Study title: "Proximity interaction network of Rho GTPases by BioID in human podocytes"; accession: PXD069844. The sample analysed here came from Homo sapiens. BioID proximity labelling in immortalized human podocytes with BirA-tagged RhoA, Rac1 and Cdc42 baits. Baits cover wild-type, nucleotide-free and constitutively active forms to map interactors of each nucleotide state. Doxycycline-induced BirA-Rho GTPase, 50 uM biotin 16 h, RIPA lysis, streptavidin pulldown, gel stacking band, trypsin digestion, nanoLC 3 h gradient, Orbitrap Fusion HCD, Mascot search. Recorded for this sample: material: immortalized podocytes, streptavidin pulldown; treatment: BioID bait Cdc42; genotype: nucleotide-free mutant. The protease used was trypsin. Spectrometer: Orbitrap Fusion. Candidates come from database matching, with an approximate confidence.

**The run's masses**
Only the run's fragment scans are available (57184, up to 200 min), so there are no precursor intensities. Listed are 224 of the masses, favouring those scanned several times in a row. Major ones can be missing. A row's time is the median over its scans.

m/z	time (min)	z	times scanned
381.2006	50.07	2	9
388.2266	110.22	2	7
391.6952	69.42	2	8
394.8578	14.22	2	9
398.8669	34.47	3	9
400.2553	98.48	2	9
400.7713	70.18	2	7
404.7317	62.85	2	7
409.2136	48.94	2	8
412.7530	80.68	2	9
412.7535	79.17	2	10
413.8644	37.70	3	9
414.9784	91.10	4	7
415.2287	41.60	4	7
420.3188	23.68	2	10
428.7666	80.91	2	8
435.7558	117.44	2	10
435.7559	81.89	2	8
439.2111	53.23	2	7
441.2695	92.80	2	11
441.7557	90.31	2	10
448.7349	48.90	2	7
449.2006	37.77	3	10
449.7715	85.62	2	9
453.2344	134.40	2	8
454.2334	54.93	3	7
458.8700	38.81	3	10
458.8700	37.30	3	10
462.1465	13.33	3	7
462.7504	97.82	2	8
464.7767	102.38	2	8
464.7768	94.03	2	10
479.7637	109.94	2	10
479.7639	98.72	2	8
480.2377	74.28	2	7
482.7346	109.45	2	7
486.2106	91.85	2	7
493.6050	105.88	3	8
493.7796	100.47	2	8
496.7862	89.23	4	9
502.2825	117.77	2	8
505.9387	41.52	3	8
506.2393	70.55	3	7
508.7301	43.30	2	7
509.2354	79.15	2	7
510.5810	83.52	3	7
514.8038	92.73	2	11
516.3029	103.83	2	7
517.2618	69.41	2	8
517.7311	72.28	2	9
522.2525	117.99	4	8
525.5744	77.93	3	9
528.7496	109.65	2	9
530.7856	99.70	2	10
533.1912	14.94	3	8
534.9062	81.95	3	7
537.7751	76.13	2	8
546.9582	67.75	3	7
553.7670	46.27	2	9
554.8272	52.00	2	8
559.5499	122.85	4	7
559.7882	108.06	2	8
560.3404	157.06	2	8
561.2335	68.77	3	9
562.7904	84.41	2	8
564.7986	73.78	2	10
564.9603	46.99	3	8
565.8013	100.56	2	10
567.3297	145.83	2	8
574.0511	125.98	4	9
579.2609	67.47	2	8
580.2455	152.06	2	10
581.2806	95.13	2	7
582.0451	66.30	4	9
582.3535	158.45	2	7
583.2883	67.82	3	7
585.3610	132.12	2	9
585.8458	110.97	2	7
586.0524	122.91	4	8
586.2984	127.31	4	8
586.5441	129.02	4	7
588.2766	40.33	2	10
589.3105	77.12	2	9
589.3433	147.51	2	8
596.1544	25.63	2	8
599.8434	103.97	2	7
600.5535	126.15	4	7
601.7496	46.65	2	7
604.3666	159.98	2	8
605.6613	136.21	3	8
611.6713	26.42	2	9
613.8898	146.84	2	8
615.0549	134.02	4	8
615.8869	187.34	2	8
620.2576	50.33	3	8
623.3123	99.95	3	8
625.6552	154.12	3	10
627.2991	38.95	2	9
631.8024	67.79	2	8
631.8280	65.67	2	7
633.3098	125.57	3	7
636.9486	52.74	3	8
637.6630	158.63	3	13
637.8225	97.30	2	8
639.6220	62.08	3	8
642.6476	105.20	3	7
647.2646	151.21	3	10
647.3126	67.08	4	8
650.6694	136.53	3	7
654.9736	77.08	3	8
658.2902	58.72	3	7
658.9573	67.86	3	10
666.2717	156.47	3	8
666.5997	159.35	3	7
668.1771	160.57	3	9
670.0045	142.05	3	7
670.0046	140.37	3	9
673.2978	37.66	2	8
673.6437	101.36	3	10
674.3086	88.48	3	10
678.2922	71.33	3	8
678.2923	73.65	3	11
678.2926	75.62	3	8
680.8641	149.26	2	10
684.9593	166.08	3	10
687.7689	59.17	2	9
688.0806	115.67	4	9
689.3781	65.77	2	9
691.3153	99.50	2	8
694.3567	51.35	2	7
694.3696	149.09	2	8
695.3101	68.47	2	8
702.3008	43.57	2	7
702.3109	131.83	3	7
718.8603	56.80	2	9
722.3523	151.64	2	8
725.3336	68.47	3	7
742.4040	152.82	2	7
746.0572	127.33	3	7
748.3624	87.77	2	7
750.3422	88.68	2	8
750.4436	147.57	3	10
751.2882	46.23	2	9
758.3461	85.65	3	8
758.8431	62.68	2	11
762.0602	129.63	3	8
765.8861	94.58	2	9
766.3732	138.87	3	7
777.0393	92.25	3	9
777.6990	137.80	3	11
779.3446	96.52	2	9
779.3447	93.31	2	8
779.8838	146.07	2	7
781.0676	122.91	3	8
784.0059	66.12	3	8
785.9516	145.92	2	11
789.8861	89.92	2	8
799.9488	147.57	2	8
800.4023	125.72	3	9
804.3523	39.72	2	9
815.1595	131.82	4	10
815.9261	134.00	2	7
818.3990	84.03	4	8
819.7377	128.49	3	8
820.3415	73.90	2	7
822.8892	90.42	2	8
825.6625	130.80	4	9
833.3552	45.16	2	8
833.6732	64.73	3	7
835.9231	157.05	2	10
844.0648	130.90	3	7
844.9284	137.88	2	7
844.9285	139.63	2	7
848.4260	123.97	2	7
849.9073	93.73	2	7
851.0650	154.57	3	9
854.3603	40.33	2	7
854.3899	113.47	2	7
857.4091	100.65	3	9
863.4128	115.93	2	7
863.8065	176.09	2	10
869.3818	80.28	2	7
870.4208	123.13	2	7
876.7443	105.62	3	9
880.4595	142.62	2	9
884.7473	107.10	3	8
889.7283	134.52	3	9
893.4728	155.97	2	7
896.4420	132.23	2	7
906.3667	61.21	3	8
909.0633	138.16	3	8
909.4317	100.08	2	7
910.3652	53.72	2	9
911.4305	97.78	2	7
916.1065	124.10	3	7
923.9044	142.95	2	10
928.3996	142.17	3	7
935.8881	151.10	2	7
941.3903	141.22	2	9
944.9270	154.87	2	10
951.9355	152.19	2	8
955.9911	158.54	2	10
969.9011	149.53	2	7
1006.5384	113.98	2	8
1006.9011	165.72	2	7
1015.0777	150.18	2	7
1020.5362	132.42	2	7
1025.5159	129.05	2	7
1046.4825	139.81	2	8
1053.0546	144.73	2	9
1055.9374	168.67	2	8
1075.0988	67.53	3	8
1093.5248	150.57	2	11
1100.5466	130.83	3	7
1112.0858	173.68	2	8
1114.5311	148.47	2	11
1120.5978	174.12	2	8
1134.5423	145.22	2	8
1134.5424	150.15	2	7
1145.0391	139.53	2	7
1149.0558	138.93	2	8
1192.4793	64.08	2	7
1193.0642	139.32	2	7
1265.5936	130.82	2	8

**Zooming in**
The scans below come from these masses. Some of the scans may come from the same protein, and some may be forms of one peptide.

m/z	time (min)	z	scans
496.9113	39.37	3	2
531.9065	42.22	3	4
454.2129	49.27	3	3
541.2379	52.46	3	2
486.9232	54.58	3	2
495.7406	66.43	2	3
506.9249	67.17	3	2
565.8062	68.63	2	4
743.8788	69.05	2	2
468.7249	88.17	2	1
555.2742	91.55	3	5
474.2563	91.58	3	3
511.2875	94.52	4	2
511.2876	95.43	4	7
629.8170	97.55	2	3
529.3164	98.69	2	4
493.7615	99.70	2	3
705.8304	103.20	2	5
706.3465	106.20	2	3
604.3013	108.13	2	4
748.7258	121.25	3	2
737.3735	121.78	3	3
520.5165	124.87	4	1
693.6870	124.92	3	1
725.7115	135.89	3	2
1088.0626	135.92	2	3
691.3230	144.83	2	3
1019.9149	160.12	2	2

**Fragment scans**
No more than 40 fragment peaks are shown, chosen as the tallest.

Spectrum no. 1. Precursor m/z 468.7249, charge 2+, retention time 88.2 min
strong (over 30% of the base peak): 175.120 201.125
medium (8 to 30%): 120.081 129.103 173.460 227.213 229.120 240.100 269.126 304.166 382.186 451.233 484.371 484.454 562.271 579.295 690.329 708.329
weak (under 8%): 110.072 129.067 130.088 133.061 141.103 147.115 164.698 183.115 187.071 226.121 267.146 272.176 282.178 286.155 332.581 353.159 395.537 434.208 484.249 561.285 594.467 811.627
Labelled peaks: a2 = 201.13, y1 = 175.12, y5 = 708.33, y4 = 579.30, imm. F = 120.08, b2 = 229.12, y3 = 451.23, y4-NH3 = 562.27, y5-H2O = 690.33, y2 = 304.17, y3-NH3 = 434.21, y4-H2O = 561.29, y2-H2O = 286.16
Match: DLEQFER
Confidence in the match: 90%

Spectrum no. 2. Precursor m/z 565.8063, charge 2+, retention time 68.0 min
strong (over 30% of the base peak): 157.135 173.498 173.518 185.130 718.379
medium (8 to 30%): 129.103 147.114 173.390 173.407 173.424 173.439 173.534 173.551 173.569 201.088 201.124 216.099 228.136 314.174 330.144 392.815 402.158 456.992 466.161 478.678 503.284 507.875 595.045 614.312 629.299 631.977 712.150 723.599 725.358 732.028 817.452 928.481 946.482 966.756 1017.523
Labelled peaks: a2 = 157.14, b2 = 185.13, y6 = 718.38, y7 = 817.45, y1-H2O = 129.10, b3 = 314.17, SQN internal = 330.14, y8 = 946.48, y1 = 147.11, y9 = 1017.52, y4 = 503.28, y8-H2O = 928.48, y5-NH3 = 614.31, b7-NH3 = 725.36
Match: LAEVSQNIEK
Confidence in the match: 99%

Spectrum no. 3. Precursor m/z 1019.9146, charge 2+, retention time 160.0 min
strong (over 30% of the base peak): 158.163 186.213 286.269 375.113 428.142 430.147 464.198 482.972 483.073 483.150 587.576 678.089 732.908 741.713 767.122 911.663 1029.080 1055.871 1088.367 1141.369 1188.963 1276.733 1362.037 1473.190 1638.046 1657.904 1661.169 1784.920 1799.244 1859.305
Labelled peaks: no ion series assigned
Match: not identified

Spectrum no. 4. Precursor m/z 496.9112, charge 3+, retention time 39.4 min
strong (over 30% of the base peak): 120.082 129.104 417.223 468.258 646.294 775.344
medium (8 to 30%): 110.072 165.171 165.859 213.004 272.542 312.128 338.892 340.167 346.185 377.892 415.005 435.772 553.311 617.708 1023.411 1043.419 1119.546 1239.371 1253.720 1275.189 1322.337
Labelled peaks: imm. F = 120.08, y4 = 417.22, y7 = 646.29, y8 = 775.34, b4 = 468.26, y3 = 346.19, imm. H = 110.07
Match: KTTHFVEGGDAGNR
Confidence in the match: 90%

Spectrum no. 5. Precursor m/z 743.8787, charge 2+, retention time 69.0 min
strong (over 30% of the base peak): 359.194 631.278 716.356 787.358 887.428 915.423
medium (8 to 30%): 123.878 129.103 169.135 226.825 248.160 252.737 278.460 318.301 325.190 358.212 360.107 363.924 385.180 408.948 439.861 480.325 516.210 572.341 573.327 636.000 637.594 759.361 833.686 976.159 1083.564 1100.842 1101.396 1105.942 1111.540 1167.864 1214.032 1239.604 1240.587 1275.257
Labelled peaks: b8 = 915.42, a8 = 887.43, y3-NH3 = 359.19, b7 = 787.36, y5 = 572.34, b10 = 1111.54, QPV internal = 325.19, y1-H2O = 129.10, b4 = 516.21, b11 = 1239.60, a7 = 759.36, y3-H2O = 358.21, y2 = 248.16, b7-H2O^2 = 385.18
Match: [Formyl]-SREDLSAQPVQTK
Confidence in the match: 20%
Not ruled out: S[Formyl]REDLSAQPVQTK (prob. 15%)
The doubt is over which residue is modified.

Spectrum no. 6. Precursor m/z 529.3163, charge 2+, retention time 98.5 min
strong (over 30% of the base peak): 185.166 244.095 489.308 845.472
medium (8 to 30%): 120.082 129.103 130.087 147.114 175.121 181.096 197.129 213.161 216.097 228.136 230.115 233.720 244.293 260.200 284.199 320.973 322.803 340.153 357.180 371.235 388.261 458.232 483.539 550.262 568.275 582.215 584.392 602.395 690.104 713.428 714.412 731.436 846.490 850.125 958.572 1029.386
Labelled peaks: a2 = 185.17, y7 = 845.47, y4 = 489.31, NE internal = 244.10, y5 = 602.40, LNE internal = 357.18, b2 = 213.16, y2 = 260.20, y1-H2O = 129.10, y1 = 147.11, TQ internal = 230.12, y6 = 731.44, y3 = 388.26, LN internal = 228.14, NELT internal = 458.23, y3-NH3 = 371.24, y6-H2O = 713.43, y8 = 958.57, y5-H2O = 584.39, y1-NH3 = 130.09, y6-NH3 = 714.41
Match: VLNELTQLK
Confidence in the match: 99%

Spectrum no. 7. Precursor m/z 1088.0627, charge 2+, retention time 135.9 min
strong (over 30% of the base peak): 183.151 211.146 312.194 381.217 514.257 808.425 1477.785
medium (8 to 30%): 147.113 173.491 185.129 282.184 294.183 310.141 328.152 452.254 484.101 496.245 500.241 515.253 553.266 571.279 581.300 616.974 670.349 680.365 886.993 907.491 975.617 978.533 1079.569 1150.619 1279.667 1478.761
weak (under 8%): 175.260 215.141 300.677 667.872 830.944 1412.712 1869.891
Labelled peaks: PITSD internal = 514.26, y8 = 808.43, PIT internal = 312.19, y15 = 1477.79, y3 = 381.22, y2 = 294.18, b3 = 282.18, y5 = 581.30, y4 = 452.25, y11 = 1079.57, y6 = 680.37, y10 = 978.53, y9 = 907.49, b2 = 185.13, y12 = 1150.62, PTE internal = 328.15, y13 = 1279.67, y1 = 147.11, PTEATA internal = 571.28, PTE-H2O internal = 310.14, PTEAT internal = 500.24
Match: LAPITSDPTEATAVGAVEASFK
Confidence in the match: 99%

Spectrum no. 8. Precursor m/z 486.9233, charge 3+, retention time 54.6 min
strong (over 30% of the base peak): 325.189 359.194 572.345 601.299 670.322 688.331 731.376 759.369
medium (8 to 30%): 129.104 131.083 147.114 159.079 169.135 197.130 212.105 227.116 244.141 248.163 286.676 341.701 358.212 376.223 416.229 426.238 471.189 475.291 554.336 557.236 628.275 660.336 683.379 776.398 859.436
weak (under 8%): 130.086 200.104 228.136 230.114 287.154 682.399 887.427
Labelled peaks: y5 = 572.35, b6-H2O = 670.32, b6 = 688.33, QPV internal = 325.19, a7 = 731.38, y3-NH3 = 359.19, b5 = 601.30, b7 = 759.37, y3-H2O = 358.21, y6-NH3 = 683.38, y3 = 376.22, PV-CO internal = 169.14, y2 = 248.16, y4 = 475.29, PV internal = 197.13, a6 = 660.34, y5^2 = 286.68, y1-H2O = 129.10, b2-NH3 = 227.12, y1 = 147.11, PVQT internal = 426.24, y6-H2O^2 = 341.70, SA-CO internal = 131.08, a8 = 859.44, SA internal = 159.08, b4-NH3 = 471.19, y5-H2O = 554.34, QT-H2O internal = 212.11, b2 = 244.14, b8 = 887.43, QT internal = 230.11, AQ internal = 200.10, VQ internal = 228.14, y6-H2O = 682.40, y1-NH3 = 130.09
Match: SREDLSAQPVQTK
Confidence in the match: 99%

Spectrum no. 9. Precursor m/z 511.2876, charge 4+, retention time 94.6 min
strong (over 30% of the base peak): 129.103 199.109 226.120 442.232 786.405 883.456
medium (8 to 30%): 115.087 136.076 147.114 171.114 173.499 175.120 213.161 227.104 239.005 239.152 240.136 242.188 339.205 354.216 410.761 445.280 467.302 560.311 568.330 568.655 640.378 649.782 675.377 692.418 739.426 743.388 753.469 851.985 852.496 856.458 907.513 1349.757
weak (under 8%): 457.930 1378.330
Labelled peaks: no ion series assigned
Match: none found

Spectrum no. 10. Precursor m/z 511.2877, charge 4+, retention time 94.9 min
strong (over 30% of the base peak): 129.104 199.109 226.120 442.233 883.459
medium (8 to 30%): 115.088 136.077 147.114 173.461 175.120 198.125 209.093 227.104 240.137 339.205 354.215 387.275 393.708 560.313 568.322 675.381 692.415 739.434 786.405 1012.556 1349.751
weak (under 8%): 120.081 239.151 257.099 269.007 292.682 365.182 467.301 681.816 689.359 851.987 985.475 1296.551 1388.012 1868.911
Labelled peaks: no ion series assigned
Match: unknown

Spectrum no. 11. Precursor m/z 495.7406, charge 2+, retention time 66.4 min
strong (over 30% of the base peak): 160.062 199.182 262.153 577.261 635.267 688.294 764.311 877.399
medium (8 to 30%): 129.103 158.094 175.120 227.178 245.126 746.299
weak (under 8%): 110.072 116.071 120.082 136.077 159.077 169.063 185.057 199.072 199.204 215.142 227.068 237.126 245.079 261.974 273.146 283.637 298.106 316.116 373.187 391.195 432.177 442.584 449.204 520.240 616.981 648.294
Labelled peaks: a2 = 199.18, y6 = 764.31, y5 = 635.27, y2 = 262.15, y7 = 877.40, y1 = 175.12, y6-H2O = 746.30, b2 = 227.18, y2-NH3 = 245.13, y1-NH3 = 158.09, y3 = 391.20, y3-H2O = 373.19, y4 = 520.24, ES[Formyl]-H2O internal = 227.07, ES[Formyl] internal = 245.08
Match: LLES[Formyl]EESR
Confidence in the match: 90%

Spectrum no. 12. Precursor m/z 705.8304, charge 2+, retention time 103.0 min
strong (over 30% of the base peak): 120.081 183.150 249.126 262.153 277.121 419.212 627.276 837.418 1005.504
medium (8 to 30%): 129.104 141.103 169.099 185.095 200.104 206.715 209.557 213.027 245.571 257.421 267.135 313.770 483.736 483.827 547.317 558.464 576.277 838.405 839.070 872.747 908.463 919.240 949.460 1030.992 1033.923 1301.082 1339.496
Labelled peaks: a2 = 249.13, y9 = 1005.50, y2 = 262.15, y7 = 837.42, imm. F = 120.08, b2 = 277.12, y5 = 627.28, y7^2 = 419.21, PA internal = 169.10, PA-CO internal = 141.10, y8 = 908.46
Match: FEEPAPLSYDSR
Confidence in the match: 99%

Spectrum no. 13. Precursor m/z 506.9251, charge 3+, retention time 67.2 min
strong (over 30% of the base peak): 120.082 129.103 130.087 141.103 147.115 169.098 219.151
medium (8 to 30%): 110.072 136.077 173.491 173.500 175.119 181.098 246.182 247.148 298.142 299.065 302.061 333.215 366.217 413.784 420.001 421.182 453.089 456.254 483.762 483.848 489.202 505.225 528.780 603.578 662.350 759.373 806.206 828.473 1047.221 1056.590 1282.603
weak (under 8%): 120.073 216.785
Labelled peaks: no ion series assigned
Match: not identified

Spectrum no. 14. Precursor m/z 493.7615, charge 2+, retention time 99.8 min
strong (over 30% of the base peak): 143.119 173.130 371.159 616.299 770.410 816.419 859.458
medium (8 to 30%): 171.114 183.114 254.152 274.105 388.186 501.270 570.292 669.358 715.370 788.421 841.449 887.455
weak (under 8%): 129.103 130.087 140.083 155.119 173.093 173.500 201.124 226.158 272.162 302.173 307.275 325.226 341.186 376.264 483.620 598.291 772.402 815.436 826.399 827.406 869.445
Labelled peaks: y5 = 616.30, a2 = 143.12, y7 = 816.42, b2 = 171.11, y8 = 887.46, b3-H2O = 254.15, y6 = 715.37, b3 = 272.16, y5-H2O = 598.29, y1-H2O = 129.10, y8-H2O = 869.45, y1-NH3 = 130.09
Match: VATVPQS[Formyl]EK
Confidence in the match: 85%

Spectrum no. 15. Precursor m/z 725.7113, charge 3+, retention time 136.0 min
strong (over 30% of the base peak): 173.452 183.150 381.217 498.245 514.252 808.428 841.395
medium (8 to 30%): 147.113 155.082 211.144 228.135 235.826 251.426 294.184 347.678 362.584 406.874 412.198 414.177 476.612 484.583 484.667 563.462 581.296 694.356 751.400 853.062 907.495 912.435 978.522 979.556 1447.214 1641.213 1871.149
Same neutral mass as scan 7, at another charge and at about the same time. Recurring here: scan 7's y1, y2, y3, y5, y8, y9 and y10.
Labelled peaks: y8 = 808.43, PITSD internal = 514.25, y3 = 381.22, y9 = 907.50, y2 = 294.18, y5 = 581.30, y7 = 751.40, AVG internal = 228.14, y10 = 978.52, y1 = 147.11
Match: LAPITSDPTEATAVGAVEASFK
Confidence in the match: 90%

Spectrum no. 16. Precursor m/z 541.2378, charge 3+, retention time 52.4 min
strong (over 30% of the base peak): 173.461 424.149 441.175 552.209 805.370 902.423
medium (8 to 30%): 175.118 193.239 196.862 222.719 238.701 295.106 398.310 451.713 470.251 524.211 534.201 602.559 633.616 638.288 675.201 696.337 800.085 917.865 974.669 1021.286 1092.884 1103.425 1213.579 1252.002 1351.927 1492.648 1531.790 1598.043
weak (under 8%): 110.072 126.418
Labelled peaks: b4 = 552.21, y8 = 902.42, b3 = 424.15, y7 = 805.37, a4 = 524.21, b4-H2O = 534.20, y4 = 470.25, y1 = 175.12, b2 = 295.11, y8^2 = 451.71, imm. H = 110.07
Match: [Formyl]-HEEQPAPGYDTHGR
Confidence in the match: 85%

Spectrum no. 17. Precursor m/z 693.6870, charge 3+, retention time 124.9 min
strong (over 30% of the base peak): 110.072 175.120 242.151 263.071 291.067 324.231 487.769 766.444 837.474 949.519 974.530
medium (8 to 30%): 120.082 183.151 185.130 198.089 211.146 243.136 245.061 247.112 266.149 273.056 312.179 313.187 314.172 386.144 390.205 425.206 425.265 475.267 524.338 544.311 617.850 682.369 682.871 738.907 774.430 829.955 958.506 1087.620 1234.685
Labelled peaks: y8 = 974.53, y7 = 837.47, a2 = 263.07, y8^2 = 487.77, y6 = 766.44, imm. H = 110.07, y1 = 175.12, b2 = 291.07, LQ internal = 242.15, y9 = 1087.62, y2 = 312.18, y13^2 = 774.43, LQA internal = 313.19, y10^2 = 617.85, imm. F = 120.08, y14-NH3^2 = 829.96, LE internal = 243.14, y10 = 1234.69, b3-H2O = 386.14, y9^2 = 544.31, y3 = 425.27, y11^2+i = 682.87, y4 = 524.34, y12^2 = 738.91, AL internal = 185.13, y11^2 = 682.37, b2-H2O = 273.06, LEF internal = 390.21, ALE internal = 314.17
Match: EC[Carboxymethyl]LQALEFLHANQVIHR
Confidence in the match: 99%

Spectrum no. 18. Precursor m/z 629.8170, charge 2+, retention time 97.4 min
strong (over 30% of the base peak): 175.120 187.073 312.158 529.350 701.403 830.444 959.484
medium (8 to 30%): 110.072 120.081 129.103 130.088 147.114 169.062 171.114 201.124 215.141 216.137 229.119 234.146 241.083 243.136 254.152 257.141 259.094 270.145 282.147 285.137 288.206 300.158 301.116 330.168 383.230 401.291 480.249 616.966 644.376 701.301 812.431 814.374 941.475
Labelled peaks: y6 = 701.40, y7 = 830.44, y4 = 529.35, y8 = 959.48, b2 = 187.07, y1 = 175.12, y8^2 = 480.25, y2 = 288.21, y3 = 401.29, LE internal = 243.14, y7-H2O = 812.43, b2-H2O = 169.06, y8-H2O = 941.48, b3 = 300.16, b3-H2O = 282.15, EE-H2O internal = 241.08, EE internal = 259.09, LE-CO internal = 215.14, GDQ internal = 301.12, y5 = 644.38, GL internal = 171.11
Match: EGLEEGDQILR
Confidence in the match: 99%

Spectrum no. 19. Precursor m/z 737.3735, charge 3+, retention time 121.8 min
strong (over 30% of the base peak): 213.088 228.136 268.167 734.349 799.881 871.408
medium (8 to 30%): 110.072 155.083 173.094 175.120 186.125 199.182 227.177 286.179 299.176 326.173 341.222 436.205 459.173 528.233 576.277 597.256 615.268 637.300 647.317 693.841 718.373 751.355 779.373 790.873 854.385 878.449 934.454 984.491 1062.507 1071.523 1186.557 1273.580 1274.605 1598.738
Labelled peaks: y8 = 871.41, y7 = 734.35, b3-H2O = 268.17, y15^2 = 799.88, PD internal = 213.09, LN internal = 228.14, y6 = 647.32, y10 = 1071.52, y13^2 = 693.84, y12 = 1273.58, y11 = 1186.56, PDLSD internal = 528.23, PDL internal = 326.17, y9 = 984.49, LLN internal = 341.22, y8^2 = 436.21, y1 = 175.12, y15-H2O^2 = 790.87, LL internal = 227.18, y15 = 1598.74, y5 = 576.28, y8-NH3 = 854.39, b3 = 286.18, b2 = 173.09, LL-CO internal = 199.18, y14^2 = 751.36, y12^2 = 637.30, b2-H2O = 155.08, imm. H = 110.07, PDLSDS internal = 615.27
Match: ATLLNVPDLSDSIHSANASER
Confidence in the match: 99%

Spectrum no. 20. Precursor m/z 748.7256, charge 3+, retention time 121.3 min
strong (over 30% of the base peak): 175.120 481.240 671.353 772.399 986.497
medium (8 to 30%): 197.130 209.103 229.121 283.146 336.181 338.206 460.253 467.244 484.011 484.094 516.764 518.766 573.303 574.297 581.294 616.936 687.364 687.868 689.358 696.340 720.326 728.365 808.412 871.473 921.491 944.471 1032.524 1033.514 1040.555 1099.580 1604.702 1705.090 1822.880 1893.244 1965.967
Labelled peaks: y6 = 671.35, y9 = 986.50, y1 = 175.12, b8^2 = 481.24, y7 = 772.40, y8 = 871.47, b9^2 = 516.76, y10 = 1099.58, b12^2+i = 687.87, ID internal = 229.12, b12^2 = 687.36, y5 = 574.30, y6^2 = 336.18, b3 = 338.21, b9 = 1032.52, b10^2 = 573.30, b8-NH3 = 944.47, y4 = 460.25, HA internal = 209.10, a2 = 197.13, b5 = 581.29
Match: [Gln->pyro-Glu]-QIIDQDKHALLDVTPNAVDR
Confidence in the match: 99%

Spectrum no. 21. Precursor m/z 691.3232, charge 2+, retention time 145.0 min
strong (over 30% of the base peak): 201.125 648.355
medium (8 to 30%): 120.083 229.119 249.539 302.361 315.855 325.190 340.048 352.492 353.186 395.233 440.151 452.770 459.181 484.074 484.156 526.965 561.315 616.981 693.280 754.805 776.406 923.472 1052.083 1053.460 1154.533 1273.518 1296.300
Labelled peaks: a2 = 201.13, y5 = 648.36, y6 = 776.41, b2 = 229.12, y4 = 561.32, y7 = 923.47, b4 = 459.18, imm. F = 120.08
Match: DLDDFQSWLSR
Confidence in the match: 99%

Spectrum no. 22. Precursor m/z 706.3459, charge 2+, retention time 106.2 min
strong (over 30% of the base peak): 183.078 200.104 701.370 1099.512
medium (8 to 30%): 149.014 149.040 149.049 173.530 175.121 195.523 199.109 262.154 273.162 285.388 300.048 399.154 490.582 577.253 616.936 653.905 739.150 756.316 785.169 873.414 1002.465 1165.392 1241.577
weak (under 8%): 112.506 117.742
Labelled peaks: b2 = 200.10, y9 = 1099.51, b2-NH3 = 183.08, y5 = 701.37, y7 = 873.41, y8 = 1002.47, PEGD internal = 399.15, y1 = 175.12
Match: AQIPEGDYLSYR
Confidence in the match: 99%

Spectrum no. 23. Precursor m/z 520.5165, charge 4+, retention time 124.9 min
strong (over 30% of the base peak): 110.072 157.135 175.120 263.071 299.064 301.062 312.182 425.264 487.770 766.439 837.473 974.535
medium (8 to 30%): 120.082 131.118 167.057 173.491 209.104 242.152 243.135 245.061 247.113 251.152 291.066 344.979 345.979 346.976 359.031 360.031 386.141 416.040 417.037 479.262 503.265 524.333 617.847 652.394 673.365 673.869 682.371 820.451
Same neutral mass as scan 17, at another charge and at about the same time. Recurring here: scan 17's y3, y4, y6, y7, y8, y8^2, y10^2 and y11^2.
Labelled peaks: y7 = 837.47, y3 = 425.26, y8^2 = 487.77, y6 = 766.44, y1 = 175.12, imm. H = 110.07, y8 = 974.54, y2 = 312.18, a2 = 263.07, y4 = 524.33, LQ internal = 242.15, y11^2 = 682.37, y11-H2O^2+i = 673.87, y10^2 = 617.85, b2 = 291.07, imm. F = 120.08, LH internal = 251.15, LE internal = 243.14, y11-H2O^2 = 673.37, b3-H2O = 386.14, HA internal = 209.10, y7-NH3 = 820.45, y5 = 652.39, y8-NH3^2 = 479.26
Match: EC[Carboxymethyl]LQALEFLHANQVIHR
Confidence in the match: 99%

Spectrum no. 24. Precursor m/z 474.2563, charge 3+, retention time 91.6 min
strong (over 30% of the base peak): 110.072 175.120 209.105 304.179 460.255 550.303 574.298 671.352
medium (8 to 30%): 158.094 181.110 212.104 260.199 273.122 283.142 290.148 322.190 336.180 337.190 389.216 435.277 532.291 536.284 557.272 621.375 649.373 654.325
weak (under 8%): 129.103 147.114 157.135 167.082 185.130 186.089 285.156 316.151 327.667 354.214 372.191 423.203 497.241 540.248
Compared with scan 20, this peptide measures about 823.41 Da lighter. Recurring here: scan 20's y1, y4, y5, y6 and y6^2.
Labelled peaks: y6 = 671.35, b5 = 550.30, b2 = 209.11, y5 = 574.30, y1 = 175.12, imm. H = 110.07, y4 = 460.26, b3-H2O = 304.18, b3 = 322.19, PN internal = 212.10, PNA internal = 283.14, y5-NH3 = 557.27, y6^2 = 336.18, b6 = 649.37, b4 = 435.28, a2 = 181.11, y2 = 290.15, y2-NH3 = 273.12, b5-H2O = 532.29, a6 = 621.38, y6-NH3 = 654.33, y3 = 389.22, y1-NH3 = 158.09, AL internal = 185.13, y6-NH3^2 = 327.67, NAV internal = 285.16, AL-CO internal = 157.14, NA internal = 186.09, PNAVD internal = 497.24, DVT internal = 316.15, y3-NH3 = 372.19
Match: HALLDVTPNAVDR
Confidence in the match: 99%

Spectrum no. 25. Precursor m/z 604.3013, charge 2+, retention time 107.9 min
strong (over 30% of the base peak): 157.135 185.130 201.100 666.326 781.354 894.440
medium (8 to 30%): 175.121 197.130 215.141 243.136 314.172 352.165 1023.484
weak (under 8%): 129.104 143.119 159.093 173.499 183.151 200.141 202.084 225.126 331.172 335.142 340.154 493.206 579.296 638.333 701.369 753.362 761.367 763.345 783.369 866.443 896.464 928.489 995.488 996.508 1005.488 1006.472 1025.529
Labelled peaks: a2 = 157.14, b2 = 185.13, y8 = 894.44, y9 = 1023.48, y1 = 175.12, LE-CO internal = 215.14, b3 = 314.17, LE internal = 243.14, LE-H2O internal = 225.13
Match: ALETYGVDPSR
Confidence in the match: 25%

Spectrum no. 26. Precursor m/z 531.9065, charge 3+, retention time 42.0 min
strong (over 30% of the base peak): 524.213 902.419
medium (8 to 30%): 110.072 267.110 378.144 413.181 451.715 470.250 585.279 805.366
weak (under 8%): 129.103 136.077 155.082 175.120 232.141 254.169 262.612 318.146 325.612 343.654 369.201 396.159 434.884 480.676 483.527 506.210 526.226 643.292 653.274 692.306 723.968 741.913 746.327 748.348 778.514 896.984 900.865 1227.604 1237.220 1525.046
Compared with scan 16, this peptide measures about 27.99 Da lighter. Recurring here: scan 16's y1, y4, y7, y8 and y8^2. Shifted by that mass: scan 16's b2 to 267.11, b3 to 396.16, b4 to 524.21.
Labelled peaks: b4 = 524.21, y8 = 902.42, y4 = 470.25, b2 = 267.11, y7 = 805.37, imm. H = 110.07, y5 = 585.28, y8^2 = 451.72, b3-H2O = 378.14, b3 = 396.16, b4^2 = 262.61, y6 = 748.35, y3 = 369.20, imm. Y = 136.08, PG internal = 155.08, b6 = 692.31, b4-H2O = 506.21, y2 = 232.14, y1 = 175.12, PGY internal = 318.15
Match: HEEQPAPGYDTHGR
Confidence in the match: 99%

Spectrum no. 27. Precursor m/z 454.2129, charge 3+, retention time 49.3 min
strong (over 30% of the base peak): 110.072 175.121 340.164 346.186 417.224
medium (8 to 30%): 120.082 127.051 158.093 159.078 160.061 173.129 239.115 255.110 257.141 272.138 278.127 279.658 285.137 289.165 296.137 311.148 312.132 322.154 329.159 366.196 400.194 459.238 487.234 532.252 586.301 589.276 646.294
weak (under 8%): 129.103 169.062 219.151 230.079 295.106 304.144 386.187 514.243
Relative to scan 4, this peptide measures about 128.09 Da lighter. The peaks in common include scan 4's y3, y4 and y7. Shifted by that mass: scan 4's b4 to 340.16 (b3 here).
Labelled peaks: y4 = 417.22, y3 = 346.19, b3 = 340.16, y1 = 175.12, imm. H = 110.07, b4 = 487.23, y7 = 646.29, imm. F = 120.08, b3-H2O = 322.15, y5 = 532.25, HF internal = 285.14, a4 = 459.24, HF-CO internal = 257.14, TH internal = 239.12, y3-NH3 = 329.16, y2-NH3 = 272.14, y2 = 289.17, y1-NH3 = 158.09, b5 = 586.30, y4-NH3 = 400.19, y6 = 589.28, THF internal = 386.19, y5-H2O = 514.24, GGD internal = 230.08
Match: TTHFVEGGDAGNR
Confidence in the match: 99%

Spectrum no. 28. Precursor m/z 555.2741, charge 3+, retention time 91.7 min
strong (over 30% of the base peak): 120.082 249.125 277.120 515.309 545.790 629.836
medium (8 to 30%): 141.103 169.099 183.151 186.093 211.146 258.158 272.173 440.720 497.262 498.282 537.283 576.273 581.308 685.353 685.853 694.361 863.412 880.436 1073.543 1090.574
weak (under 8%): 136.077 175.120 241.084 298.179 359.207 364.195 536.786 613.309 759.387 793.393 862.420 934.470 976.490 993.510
Relative to scan 12, the neutral mass is about 253.15 Da heavier. Recurring here: that scan's b2. Shifted by that mass, divided by the ion's charge: that scan's y2 to 515.31 (y4 here), y5 to 880.44 (y7 here), y7 to 1090.57 (y9 here), y7^2 to 545.79 (y9^2 here).
Labelled peaks: imm. F = 120.08, y9^2 = 545.79, a2 = 249.13, b2 = 277.12, y11^2 = 629.84, y4 = 515.31, y10^2 = 581.31, y4^2 = 258.16, PL-CO internal = 183.15, y7^2 = 440.72, y7-NH3 = 863.41, y12-H2O^2+i = 685.85, PA-CO internal = 141.10, PA internal = 169.10, y12-H2O^2 = 685.35, y2 = 272.17, y7 = 880.44, PL internal = 211.15, y8^2 = 497.26, PLSYD internal = 576.27, y4-NH3 = 498.28, y9 = 1090.57, y9-NH3 = 1073.54, y12^2 = 694.36, y5-NH3 = 613.31, y1 = 175.12, PLS internal = 298.18, y8-NH3 = 976.49, y6 = 793.39, imm. Y = 136.08, y9-H2O^2 = 536.79, y8 = 993.51, y7-H2O = 862.42
Match: FEEPAPLSYDSRPR
Confidence in the match: 99%

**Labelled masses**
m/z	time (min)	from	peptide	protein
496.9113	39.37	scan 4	KTTHFVEGGDAGNR	RPL7
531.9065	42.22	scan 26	HEEQPAPGYDTHGR	TJP1
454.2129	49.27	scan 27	TTHFVEGGDAGNR	RPL7
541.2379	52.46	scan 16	[Formyl]-HEEQPAPGYDTHGR	TJP1
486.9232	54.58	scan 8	SREDLSAQPVQTK	TJP1
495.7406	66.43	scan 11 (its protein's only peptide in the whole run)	LLES[Formyl]EESR	KRT79 (or a close relative), a contaminant (rests on one peptide)
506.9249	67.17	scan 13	unknown	-
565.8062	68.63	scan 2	LAEVSQNIEK	FNBP1
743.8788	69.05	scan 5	[Formyl]-SREDLSAQPVQTK (only a guess)	TJP1, if the peptide is right
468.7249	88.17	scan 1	DLEQFER	DNMBP
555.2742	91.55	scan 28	FEEPAPLSYDSRPR	TJP1
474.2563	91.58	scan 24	HALLDVTPNAVDR	TJP1
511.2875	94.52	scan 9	unknown	-
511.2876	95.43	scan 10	unknown	-
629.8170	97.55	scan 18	EGLEEGDQILR	TJP1
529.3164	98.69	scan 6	VLNELTQLK	RAI14
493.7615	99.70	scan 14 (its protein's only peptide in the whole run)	VATVPQS[Formyl]EK	DIDO1 (rests on one peptide)
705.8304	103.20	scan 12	FEEPAPLSYDSR	TJP1
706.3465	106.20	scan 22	AQIPEGDYLSYR	ERBIN
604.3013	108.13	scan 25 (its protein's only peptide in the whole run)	ALETYGVDPSR (only a guess)	AADACL4, if the peptide is right (rests on one peptide)
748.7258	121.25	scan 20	[Gln->pyro-Glu]-QIIDQDKHALLDVTPNAVDR	TJP1
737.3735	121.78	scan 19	ATLLNVPDLSDSIHSANASER	TJP1
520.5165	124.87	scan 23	EC[Carboxymethyl]LQALEFLHANQVIHR	PAK2
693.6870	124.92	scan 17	EC[Carboxymethyl]LQALEFLHANQVIHR	PAK2
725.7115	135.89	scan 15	LAPITSDPTEATAVGAVEASFK	PKM
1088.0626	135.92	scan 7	LAPITSDPTEATAVGAVEASFK	PKM
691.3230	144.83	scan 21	DLDDFQSWLSR	SPTBN1
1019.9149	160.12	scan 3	unknown	-

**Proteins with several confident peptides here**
- Scans 4 and 27: 2 peptides of Large ribosomal subunit protein uL30 (RPL7, P18124). These scans cover residues 223-236 of its 248 residues.
- Scans 8, 12, 16, 18, 19, 20, 24, 26 and 28: 8 peptides of Tight junction protein 1 (TJP1, Q07157). These scans cover residues 266-286, 459-469, 617-629, 696-715, 1132-1145 and 1157-1170 of its 1748 residues. Scan 5 may belong here too.